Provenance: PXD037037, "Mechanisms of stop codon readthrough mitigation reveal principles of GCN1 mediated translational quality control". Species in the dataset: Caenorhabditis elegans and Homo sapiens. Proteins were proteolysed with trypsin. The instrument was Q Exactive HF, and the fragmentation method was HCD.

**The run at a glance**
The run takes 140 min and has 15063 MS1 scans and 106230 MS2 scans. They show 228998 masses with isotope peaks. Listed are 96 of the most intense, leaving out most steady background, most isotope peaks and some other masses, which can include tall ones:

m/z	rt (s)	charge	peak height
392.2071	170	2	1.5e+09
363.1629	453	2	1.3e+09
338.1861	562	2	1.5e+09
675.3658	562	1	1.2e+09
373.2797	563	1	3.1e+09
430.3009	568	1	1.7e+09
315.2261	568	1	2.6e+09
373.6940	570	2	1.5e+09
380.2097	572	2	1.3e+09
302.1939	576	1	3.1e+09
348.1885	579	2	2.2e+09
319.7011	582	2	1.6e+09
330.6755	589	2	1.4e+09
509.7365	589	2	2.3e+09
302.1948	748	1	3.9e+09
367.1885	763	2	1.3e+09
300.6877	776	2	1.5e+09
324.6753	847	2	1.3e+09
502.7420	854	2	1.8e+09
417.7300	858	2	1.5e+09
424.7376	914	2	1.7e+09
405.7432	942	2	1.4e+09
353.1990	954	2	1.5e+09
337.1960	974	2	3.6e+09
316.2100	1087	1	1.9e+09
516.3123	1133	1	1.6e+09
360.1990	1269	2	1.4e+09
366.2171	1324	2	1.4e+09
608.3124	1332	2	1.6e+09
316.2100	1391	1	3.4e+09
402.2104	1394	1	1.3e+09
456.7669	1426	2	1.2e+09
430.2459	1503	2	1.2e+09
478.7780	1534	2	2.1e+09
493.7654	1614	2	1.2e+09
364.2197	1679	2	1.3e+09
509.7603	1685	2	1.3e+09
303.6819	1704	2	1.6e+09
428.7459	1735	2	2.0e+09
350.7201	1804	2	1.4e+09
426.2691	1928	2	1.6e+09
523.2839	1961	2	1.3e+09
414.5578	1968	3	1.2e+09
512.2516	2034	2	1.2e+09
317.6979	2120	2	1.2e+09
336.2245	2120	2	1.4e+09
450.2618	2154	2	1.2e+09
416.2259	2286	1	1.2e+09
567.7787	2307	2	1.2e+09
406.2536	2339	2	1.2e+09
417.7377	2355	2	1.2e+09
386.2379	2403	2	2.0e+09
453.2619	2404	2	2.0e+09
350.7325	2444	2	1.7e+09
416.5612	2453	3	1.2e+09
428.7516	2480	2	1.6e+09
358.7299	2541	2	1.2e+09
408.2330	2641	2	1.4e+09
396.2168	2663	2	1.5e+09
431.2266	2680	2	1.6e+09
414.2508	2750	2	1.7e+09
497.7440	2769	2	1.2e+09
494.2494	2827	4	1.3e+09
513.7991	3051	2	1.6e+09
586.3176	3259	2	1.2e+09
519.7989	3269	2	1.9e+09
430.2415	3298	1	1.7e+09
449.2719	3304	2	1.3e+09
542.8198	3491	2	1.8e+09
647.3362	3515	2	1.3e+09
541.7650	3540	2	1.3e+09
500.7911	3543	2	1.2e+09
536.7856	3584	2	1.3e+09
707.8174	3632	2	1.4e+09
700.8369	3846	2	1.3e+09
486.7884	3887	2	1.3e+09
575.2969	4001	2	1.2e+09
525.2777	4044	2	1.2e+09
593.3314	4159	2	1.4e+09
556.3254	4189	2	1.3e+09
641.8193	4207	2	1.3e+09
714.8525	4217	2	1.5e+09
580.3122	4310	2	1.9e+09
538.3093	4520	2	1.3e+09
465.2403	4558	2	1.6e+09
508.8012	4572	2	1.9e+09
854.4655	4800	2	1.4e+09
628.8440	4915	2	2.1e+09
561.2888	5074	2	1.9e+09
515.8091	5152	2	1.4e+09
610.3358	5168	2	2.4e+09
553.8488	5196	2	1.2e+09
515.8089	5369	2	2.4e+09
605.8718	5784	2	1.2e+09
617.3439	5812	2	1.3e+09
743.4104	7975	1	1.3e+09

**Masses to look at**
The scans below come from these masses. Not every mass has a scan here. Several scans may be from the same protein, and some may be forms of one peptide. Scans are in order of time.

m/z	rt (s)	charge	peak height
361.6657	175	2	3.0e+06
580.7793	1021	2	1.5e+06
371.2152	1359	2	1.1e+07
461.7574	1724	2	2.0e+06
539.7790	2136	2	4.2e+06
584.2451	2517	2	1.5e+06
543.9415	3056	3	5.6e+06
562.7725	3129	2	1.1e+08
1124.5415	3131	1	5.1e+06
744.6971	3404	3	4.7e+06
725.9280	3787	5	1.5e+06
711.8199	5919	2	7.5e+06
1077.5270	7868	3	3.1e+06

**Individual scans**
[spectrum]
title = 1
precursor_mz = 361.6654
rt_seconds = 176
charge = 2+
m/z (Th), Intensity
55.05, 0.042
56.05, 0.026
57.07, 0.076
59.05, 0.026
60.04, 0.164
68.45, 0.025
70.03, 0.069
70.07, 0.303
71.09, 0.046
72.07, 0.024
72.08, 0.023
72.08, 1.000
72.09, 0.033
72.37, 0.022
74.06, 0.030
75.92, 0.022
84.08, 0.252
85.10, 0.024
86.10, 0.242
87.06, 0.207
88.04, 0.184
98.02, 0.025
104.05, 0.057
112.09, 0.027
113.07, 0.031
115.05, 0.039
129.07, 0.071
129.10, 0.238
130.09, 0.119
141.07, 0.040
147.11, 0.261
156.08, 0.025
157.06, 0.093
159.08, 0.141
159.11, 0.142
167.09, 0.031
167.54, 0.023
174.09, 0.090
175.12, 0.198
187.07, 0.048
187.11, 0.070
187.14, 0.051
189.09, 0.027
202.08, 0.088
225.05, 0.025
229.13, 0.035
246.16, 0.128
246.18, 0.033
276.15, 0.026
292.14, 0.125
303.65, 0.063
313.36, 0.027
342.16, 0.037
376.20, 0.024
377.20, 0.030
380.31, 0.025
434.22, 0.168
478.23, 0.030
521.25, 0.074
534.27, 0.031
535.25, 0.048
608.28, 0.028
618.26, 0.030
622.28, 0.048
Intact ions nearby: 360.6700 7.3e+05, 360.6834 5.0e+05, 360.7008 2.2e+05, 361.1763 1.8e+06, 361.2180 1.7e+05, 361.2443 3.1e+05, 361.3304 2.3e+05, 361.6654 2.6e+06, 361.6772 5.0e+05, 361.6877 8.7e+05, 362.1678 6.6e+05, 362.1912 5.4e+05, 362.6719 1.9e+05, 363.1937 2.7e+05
Fragment matches: 175.12 y1 +R; 246.16 y2 +A; 377.20 y3 +M; 434.22 y4 +G; 521.25 y5 +S; 608.28 y6 +S; 202.08 b2 +NS; 229.13 y2-NH3; 87.06 a1; 174.09 a2; 60.04 imm. S; 104.05 imm. M; 112.09 imm. R-NH3
Peptide: NSSGMAR [0.99]

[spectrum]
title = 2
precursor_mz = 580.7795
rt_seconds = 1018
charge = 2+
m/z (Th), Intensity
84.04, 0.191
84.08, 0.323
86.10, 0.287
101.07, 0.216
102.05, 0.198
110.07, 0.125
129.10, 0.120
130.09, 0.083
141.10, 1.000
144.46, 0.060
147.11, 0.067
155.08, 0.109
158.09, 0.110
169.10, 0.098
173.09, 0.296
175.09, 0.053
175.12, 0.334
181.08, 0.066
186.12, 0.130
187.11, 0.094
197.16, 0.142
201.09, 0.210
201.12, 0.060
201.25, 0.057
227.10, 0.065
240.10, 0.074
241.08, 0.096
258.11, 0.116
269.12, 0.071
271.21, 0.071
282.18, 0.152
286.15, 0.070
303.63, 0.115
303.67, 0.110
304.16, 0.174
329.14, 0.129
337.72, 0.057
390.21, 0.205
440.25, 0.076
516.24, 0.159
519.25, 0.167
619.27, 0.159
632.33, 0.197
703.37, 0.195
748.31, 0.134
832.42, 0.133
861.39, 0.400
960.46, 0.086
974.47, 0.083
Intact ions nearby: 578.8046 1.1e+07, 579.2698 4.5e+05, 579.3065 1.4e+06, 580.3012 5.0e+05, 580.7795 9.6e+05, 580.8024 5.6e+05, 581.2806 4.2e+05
Fragment matches: 175.12 y1 +R; 390.21 y3 +SQ; 519.25 y4 +E; 632.33 y5 +L; 703.37 y6 +A; 832.42 y7 +E; 201.09 b2 +AE; 329.14 b3 +Q; 158.09 y1-NH3; 286.15 y2-NH3; 173.09 a2; 84.04 imm. E-H2O; 86.10 imm. L/I; 101.07 imm. Q; 102.05 imm. E
Peptide: AEQEALESQR [0.99]

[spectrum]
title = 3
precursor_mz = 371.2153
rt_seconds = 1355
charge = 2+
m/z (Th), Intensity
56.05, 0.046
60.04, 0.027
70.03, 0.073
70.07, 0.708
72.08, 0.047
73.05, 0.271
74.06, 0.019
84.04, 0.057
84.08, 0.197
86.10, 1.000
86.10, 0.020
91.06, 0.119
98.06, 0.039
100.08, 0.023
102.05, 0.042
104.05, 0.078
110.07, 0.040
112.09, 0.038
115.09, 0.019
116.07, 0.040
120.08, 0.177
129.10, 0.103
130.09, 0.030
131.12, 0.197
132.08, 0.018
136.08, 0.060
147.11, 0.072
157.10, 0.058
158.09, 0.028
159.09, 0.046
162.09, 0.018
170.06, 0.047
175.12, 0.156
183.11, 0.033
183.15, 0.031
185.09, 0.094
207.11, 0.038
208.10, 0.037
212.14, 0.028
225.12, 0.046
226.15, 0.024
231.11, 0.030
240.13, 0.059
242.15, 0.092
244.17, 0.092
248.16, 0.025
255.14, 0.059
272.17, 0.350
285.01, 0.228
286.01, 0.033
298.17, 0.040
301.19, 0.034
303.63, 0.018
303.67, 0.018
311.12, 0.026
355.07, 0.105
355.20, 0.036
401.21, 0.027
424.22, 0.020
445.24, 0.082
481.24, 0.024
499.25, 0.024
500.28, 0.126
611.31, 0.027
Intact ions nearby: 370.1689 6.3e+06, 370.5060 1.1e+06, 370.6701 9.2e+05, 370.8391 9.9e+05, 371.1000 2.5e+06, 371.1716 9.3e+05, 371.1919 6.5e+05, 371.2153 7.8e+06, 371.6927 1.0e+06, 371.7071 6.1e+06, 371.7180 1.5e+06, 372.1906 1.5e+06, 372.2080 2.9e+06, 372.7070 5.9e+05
Fragment matches: 175.12 y1 +R; 272.17 y2 +P; 401.21 y3 +E; 500.28 y4 +V; 242.15 b3 +VAA; 158.09 y1-NH3; 255.14 y2-NH3; 70.07 imm. P; 72.08 imm. V; 84.04 imm. E-H2O; 102.05 imm. E; 112.09 imm. R-NH3
Peptide: VAAVEPR [0.50] or GLALDPR [0.35]
Different peptides fit this precursor.

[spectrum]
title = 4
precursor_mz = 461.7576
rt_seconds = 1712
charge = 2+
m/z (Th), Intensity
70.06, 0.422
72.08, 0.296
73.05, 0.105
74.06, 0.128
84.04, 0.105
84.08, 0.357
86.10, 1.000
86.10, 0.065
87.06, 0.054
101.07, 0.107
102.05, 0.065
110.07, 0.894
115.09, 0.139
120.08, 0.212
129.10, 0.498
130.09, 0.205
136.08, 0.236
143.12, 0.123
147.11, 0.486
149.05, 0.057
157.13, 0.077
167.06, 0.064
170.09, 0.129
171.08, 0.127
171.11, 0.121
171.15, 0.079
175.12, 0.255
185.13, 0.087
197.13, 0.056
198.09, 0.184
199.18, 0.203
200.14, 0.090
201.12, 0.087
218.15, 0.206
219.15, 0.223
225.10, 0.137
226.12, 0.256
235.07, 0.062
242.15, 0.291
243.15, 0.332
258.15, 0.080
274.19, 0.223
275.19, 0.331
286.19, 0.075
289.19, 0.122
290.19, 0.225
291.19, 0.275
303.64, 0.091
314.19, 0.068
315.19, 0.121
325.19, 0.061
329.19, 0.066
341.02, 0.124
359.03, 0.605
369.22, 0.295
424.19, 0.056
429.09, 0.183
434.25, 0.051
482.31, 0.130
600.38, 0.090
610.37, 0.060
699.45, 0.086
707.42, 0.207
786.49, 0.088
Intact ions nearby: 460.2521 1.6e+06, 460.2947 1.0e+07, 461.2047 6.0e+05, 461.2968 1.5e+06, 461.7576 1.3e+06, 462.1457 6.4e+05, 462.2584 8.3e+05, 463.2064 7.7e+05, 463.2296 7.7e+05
Fragment matches: 175.12 y1 +R; 369.22 y3 +PP; 482.31 y4 +L; 610.37 y5 +Q; 707.42 y6 +P; 198.09 b2-H2O; 424.19 b4-NH3; 101.07 a1; 70.06 imm. P; 84.04 imm. Q-NH3; 86.10 imm. L/I
Peptide: QSPQLPPR [0.98]

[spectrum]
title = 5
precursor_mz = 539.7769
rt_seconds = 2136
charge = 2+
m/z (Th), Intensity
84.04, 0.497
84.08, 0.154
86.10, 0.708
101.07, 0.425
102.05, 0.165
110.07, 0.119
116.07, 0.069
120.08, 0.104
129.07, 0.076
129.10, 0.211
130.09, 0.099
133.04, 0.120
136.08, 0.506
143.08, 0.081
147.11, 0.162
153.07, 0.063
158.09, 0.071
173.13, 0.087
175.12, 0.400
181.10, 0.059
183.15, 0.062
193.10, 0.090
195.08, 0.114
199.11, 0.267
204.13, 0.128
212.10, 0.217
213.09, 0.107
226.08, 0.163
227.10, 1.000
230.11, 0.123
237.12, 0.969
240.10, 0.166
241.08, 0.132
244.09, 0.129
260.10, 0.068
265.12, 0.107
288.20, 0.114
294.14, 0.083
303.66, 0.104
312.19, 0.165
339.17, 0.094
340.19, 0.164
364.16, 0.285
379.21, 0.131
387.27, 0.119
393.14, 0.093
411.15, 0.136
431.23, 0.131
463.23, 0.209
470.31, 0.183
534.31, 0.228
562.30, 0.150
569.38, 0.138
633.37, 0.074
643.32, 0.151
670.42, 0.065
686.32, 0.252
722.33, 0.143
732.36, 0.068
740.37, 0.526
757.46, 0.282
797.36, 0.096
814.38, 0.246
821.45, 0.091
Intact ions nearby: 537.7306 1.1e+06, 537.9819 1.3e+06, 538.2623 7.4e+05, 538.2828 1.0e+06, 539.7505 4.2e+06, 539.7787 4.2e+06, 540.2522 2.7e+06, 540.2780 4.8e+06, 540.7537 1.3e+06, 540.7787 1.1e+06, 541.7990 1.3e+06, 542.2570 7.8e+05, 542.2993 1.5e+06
Fragment matches: 175.12 y1 +R; 288.20 y2 +L; 387.27 y3 +V; 534.31 y4 +M[Oxidation]; 633.37 y5 +V; 821.45 y7 +ST; 158.09 y1-NH3; 470.31 y4-CH4SO; 569.38 y5-CH4SO; 670.42 y6-CH4SO; 757.46 y7-CH4SO; 240.10 b2-H2O; 241.08 b2-NH3; 101.07 a1; 230.11 a2; 84.04 imm. E-H2O; 86.10 imm. L/I; 102.05 imm. E
Peptide: QESTVM[Oxidation]VLR [0.90]

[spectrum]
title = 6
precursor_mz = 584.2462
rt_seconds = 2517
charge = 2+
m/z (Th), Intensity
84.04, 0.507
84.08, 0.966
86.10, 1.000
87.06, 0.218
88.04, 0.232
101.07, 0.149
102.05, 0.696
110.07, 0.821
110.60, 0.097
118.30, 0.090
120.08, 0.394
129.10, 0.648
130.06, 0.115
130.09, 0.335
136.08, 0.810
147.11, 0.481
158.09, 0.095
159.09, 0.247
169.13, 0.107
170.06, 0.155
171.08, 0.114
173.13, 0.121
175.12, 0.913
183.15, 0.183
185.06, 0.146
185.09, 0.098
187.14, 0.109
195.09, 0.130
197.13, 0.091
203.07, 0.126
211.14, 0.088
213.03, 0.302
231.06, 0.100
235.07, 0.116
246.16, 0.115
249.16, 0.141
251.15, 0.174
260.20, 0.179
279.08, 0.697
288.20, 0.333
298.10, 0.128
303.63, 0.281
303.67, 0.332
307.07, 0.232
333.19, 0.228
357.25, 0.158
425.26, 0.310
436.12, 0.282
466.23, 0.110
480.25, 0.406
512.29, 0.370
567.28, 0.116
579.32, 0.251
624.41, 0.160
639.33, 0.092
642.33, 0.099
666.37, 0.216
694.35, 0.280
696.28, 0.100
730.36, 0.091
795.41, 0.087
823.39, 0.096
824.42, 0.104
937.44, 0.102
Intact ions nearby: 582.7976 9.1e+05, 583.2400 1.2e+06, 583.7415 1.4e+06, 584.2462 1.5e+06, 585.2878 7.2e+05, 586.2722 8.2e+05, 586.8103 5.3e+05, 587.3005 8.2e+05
Fragment matches: 175.12 y1 +R; 246.16 y2 +A; 333.19 y3 +S; 480.25 y4 +F; 579.32 y5 +V; 694.35 y6 +D; 823.39 y7 +E; 937.44 y8 +N; 231.06 b2 +DD; 158.09 y1-NH3; 88.04 a1; 203.07 a2; 84.04 imm. E-H2O; 87.06 imm. N; 102.05 imm. E; 120.08 imm. F
Peptide: DDNEDVFSAR [0.99]

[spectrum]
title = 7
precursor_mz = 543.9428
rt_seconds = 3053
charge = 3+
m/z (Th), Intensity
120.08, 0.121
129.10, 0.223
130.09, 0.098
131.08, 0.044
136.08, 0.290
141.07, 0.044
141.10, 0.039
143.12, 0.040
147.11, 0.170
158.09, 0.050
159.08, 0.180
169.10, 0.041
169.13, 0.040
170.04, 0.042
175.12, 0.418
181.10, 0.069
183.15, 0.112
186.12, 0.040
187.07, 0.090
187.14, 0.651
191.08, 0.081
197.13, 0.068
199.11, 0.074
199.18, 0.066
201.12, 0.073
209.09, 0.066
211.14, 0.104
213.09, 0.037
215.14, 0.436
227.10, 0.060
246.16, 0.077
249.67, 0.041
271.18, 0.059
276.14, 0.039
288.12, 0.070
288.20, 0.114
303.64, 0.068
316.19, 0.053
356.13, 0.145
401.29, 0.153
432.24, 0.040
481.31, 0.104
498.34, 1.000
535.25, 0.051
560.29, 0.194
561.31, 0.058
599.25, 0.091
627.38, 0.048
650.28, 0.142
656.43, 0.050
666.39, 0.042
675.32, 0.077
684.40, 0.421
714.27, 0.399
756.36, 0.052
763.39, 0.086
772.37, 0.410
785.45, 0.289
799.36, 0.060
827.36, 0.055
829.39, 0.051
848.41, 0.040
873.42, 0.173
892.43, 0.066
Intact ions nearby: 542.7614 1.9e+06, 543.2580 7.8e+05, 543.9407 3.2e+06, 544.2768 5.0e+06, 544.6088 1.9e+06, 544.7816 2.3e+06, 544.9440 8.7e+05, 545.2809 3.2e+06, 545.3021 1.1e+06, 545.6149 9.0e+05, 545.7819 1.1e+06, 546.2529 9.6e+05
Fragment matches: 175.12 y1 +R; 288.20 y2 +I; 401.29 y3 +L; 498.34 y4 +P; 249.67 y4++; 627.38 y5 +E; 684.40 y6 +G; 785.45 y7 +T; 227.10 b2 +EP; 158.09 y1-NH3; 271.18 y2-NH3; 481.31 y4-NH3; 666.39 y6-H2O; 209.09 b2-H2O; 356.13 b3-H2O; 599.25 b5-H2O; 714.27 b6-H2O; 827.36 b7-H2O; 199.11 a2; 131.08 TG-CO internal; 141.07 TG-H2O internal; 159.08 TG internal; 183.15 PL-CO internal; 187.07 GE internal; 187.14 IT-CO internal; 197.13 IT-H2O internal; 211.14 PL internal; 215.14 IT internal; 276.14 M[Oxidation]K internal; 288.12 TGE internal
Peptide: EPM[Oxidation]KDDITGEPLIR [0.99]

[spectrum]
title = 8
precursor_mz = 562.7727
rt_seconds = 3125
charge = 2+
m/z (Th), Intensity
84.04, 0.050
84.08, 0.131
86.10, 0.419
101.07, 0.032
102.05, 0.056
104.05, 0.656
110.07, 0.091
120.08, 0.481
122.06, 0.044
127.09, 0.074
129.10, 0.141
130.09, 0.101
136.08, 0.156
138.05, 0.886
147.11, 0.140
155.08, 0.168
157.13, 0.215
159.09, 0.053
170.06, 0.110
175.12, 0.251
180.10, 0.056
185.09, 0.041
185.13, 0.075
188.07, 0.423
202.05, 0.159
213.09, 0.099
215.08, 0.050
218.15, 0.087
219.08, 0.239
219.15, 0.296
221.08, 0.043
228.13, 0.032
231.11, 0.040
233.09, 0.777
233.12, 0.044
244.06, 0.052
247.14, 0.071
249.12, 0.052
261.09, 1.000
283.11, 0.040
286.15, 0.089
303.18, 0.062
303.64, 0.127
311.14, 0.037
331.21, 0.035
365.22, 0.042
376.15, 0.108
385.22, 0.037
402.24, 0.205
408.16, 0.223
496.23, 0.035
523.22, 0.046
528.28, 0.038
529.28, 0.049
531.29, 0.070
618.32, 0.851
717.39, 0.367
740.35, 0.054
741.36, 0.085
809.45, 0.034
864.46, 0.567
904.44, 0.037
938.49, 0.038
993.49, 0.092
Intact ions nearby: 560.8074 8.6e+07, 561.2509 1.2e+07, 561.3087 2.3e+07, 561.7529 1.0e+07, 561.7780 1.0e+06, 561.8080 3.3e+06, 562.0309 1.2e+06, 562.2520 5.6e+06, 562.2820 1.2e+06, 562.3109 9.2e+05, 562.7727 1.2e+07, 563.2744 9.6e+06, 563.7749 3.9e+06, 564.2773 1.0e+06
Fragment matches: 175.12 y1 +R; 303.18 y2 +Q; 402.24 y3 +V; 531.29 y4 +E; 618.32 y5 +S; 717.39 y6 +V; 864.46 y7 +F; 993.49 y8 +E; 261.09 b2 +ME; 408.16 b3 +F; 286.15 y2-NH3; 385.22 y3-NH3; 233.09 a2; 219.15 FV-CO internal; 228.13 VQ internal; 247.14 FV internal; 84.04 imm. E-H2O; 101.07 imm. Q; 102.05 imm. E; 104.05 imm. M; 120.08 imm. F
Peptide: MEFVSEVQR [0.99]

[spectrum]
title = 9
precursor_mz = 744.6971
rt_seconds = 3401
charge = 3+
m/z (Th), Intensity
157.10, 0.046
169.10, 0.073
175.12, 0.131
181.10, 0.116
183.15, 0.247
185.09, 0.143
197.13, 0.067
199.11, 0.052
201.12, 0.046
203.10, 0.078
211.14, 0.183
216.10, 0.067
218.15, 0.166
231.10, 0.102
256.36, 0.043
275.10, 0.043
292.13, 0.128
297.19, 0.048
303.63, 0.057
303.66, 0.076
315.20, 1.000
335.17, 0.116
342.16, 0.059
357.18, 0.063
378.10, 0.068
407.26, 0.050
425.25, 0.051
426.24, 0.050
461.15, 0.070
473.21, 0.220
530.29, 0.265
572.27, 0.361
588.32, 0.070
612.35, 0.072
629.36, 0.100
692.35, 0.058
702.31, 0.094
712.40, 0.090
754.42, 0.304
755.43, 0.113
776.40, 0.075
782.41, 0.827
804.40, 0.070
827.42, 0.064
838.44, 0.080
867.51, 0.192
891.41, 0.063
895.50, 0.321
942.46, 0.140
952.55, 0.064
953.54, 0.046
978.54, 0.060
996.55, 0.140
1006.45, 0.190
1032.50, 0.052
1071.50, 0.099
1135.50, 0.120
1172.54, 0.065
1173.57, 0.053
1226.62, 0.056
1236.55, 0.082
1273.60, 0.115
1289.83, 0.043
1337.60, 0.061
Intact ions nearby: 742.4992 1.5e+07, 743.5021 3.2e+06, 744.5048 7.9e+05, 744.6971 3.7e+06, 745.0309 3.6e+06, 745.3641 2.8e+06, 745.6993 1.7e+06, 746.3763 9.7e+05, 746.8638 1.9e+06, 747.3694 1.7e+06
Fragment matches: 218.15 y2 +AK; 315.20 y3 +P; 530.29 y5 +SQ; 629.36 y6 +V; 776.40 y7 +M[Oxidation]; 891.41 y8 +D; 1006.45 y9 +D; 1135.50 y10 +E; 1236.55 y11 +T; 1337.60 y12 +T; 473.21 b5; 572.27 b6 +V; 335.17 b7++ +P; 782.41 b8 +I; 895.50 b9 +L; 996.55 b10 +T; 1226.62 b12 +TE; 201.12 y2-NH3; 297.19 y3-H2O; 425.25 y4-H2O; 426.24 y4-NH3; 712.40 y7-CH4SO; 827.42 y8-CH4SO; 1071.50 y10-CH4SO; 1172.54 y11-CH4SO; 978.54 b10-H2O; 754.42 a8; 867.51 a9; 169.10 PA internal; 183.15 PI-CO internal; 185.09 TT-H2O internal; 197.13 VP internal; 203.10 TT internal; 211.14 PI internal; 216.10 SQ internal; 231.10 TE internal; 378.10 DDM[Oxidation] internal; 461.15 TEDD internal
Peptide: GSRGDVPILTTEDDM[Oxidation]VSQPAK [0.99]

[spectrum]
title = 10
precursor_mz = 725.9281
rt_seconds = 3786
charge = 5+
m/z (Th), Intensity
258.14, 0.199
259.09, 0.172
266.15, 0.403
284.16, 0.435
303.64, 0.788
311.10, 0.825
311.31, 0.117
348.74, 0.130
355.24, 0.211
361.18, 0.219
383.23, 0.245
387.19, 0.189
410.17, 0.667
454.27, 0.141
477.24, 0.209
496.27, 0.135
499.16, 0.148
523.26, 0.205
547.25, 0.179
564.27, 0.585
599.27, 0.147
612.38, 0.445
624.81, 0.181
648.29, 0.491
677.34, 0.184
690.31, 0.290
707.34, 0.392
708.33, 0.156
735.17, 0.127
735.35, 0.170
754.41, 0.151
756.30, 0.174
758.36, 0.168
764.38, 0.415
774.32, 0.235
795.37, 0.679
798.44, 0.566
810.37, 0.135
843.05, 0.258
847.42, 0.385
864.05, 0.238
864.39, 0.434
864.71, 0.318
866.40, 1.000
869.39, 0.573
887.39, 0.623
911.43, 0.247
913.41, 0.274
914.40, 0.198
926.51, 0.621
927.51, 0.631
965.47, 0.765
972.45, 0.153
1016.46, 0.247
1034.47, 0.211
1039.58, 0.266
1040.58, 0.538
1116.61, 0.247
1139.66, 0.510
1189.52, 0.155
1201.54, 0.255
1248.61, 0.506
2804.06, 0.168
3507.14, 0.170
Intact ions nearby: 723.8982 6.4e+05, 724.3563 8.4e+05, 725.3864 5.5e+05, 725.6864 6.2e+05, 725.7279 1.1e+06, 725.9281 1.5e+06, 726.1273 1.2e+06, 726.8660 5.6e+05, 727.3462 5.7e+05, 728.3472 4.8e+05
Fragment matches: 477.24 y5; 564.27 y6 +S; 764.38 y8 +SI; 911.43 y9 +M[Oxidation]; 864.05 y23+++; 648.29 y28^5; 258.14 b2 +EK; 387.19 b3 +E; 774.32 b6 +EEE; 887.39 b7 +L; 1034.47 b8 +F; 547.25 y6-NH3; 847.42 y9-CH4SO; 756.30 b6-H2O; 869.39 b7-H2O; 1016.46 b8-H2O; 864.39 y23+++ isotope
Peptide: EKEEEELFPESERPEMLSEQEHM[Oxidation]SISGSSAR with an M+2 precursor [0.85]

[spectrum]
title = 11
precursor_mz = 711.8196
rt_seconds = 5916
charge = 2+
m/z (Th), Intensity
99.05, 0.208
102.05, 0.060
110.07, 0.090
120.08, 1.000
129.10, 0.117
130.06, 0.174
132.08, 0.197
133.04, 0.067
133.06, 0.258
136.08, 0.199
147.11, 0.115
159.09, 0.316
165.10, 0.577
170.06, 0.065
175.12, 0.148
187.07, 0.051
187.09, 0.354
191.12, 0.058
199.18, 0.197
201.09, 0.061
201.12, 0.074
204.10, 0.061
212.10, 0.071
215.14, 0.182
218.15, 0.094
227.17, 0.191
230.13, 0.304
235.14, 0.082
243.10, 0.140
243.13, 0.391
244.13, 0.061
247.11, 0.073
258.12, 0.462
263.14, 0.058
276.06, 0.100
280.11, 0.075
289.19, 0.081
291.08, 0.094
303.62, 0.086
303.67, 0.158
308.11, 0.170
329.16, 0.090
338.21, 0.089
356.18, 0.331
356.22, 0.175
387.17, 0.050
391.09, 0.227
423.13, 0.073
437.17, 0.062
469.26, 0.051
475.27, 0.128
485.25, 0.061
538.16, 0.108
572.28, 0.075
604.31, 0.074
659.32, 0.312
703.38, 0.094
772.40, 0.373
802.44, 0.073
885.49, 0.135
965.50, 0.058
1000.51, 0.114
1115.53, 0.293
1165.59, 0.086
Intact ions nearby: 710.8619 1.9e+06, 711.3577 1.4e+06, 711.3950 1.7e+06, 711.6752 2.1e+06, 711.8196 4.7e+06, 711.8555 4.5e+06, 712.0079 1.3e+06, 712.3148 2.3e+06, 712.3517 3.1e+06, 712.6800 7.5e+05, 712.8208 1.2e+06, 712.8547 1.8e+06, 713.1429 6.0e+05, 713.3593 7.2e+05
Fragment matches: 175.12 y1 +R; 485.25 y3 +YF; 572.28 y4 +S; 659.32 y5 +S; 772.40 y6 +L; 885.49 y7 +I; 1000.51 y8 +D; 1115.53 y9 +D; 308.11 b2 +FC[Carbamidomethyl]; 423.13 b3 +D; 538.16 b4 +D; 280.11 a2; 391.09 C[Carbamidomethyl]DD internal; 120.08 imm. F; 133.04 imm. C(cam); 136.08 imm. Y
Peptide: FC[Carbamidomethyl]DDILSSYFR [0.99]
Probably co-isolated: AWAEYVVEWAAK (2+, m/z 711.85): 147.11 y1; 218.15 y2; 258.12 b2; 289.19 y3; 329.16 b3; 475.27 y4; 604.31 y5; 703.38 y6; 802.44 y7; 1165.59 y10

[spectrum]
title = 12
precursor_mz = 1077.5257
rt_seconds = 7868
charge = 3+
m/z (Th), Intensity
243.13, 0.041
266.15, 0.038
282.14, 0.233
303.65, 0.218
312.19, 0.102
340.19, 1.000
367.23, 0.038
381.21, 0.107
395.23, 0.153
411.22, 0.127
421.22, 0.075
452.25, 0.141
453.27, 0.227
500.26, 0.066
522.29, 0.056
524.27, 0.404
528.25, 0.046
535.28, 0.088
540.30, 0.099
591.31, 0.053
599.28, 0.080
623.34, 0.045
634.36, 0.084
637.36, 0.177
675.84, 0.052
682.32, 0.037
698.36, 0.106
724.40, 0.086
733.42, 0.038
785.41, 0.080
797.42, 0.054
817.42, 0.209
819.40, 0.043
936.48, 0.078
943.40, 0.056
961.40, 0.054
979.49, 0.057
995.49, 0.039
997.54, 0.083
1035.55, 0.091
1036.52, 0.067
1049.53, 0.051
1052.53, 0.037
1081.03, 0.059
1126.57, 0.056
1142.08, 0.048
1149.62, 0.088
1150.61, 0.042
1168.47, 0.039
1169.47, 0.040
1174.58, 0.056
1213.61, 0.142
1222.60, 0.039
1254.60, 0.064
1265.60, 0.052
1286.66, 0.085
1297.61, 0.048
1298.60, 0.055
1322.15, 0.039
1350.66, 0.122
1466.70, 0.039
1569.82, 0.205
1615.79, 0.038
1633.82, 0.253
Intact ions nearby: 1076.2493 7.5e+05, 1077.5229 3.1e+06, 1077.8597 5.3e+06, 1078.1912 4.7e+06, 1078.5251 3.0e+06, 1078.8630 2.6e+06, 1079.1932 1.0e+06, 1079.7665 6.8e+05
Fragment matches: 381.21 y3 +YAK; 452.25 y4 +A; 599.28 y5 +M[Oxidation]; 698.36 y6 +V; 797.42 y7 +V; 997.54 y9 +SL; 1126.57 y10 +E; 1213.61 y11 +S; 1350.66 y12 +H; 675.84 y12++; 1633.82 y15 +PSV; 817.42 y15++; 995.49 y18++ +WGL; 1052.53 y20++ +GG; 1081.03 y21++ +G; 1297.61 y24++ +SC[Carbamidomethyl]W; 282.14 b3 +[Acetyl]-AAP; 395.23 b4 +L; 524.27 b5 +E; 637.36 b6 +L; 724.40 b7 +S; 535.28 y5-CH4SO; 634.36 y6-CH4SO; 733.42 y7-CH4SO; 1286.66 y12-CH4SO; 1569.82 y15-CH4SO; 1615.79 y15-H2O; 785.41 y15-CH4SO++; 1265.60 y24-CH4SO++; 1466.70 y27-NH3++; 367.23 a4; 243.13 LE internal; 340.19 PLE internal; 411.22 APLE internal; 421.22 PSVH internal; 453.27 PLEL internal; 540.30 PLELS internal
Peptide: [Acetyl]-AAPLELSC[Carbamidomethyl]WGGGWGLPSVHSESLVVM[Oxidation]AYAK [0.99]

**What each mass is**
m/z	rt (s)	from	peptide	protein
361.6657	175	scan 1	NSSGMAR	DEK
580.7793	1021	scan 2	AEQEALESQR	CEP350
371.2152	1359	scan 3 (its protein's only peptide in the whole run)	VAAVEPR (uncertain)	DUF5709 domain-containing protein (G5ECX3), if the peptide is right (rests on one peptide)
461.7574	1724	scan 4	QSPQLPPR	MTX3
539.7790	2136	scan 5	QESTVM[Oxidation]VLR	PUF60
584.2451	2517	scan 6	DDNEDVFSAR	CEP350
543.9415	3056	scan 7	EPM[Oxidation]KDDITGEPLIR	AK2
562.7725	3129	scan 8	MEFVSEVQR	MRPS26
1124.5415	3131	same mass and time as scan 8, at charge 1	MEFVSEVQR	MRPS26
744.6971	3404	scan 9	GSRGDVPILTTEDDM[Oxidation]VSQPAK	MTX3
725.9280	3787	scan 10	EKEEEELFPESERPEMLSEQEHM[Oxidation]SISGSSAR with an M+2 precursor	PUF60
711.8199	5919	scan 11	FC[Carbamidomethyl]DDILSSYFR	MTX3
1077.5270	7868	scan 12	[Acetyl]-AAPLELSC[Carbamidomethyl]WGGGWGLPSVHSESLVVM[Oxidation]AYAK	MTX3

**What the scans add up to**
- Scans 2 and 6: 2 peptides of Centrosome-associated protein 350 (CEP350, Q5VT06, Homo sapiens). These scans cover residues 883-892 and 1387-1396 of its 3117 residues.
- Scans 4, 9, 11 and 12: 4 peptides of Metaxin-3 (MTX3, Q5HYI7, Homo sapiens). These scans cover residues 2-31, 48-68, 232-242 and 283-290 of its 312 residues.
- Scans 5 and 10: 2 peptides of Poly(U)-binding-splicing factor PUF60 (PUF60, Q9UHX1, Homo sapiens). These scans cover residues 418-448 and 459-467 of its 559 residues.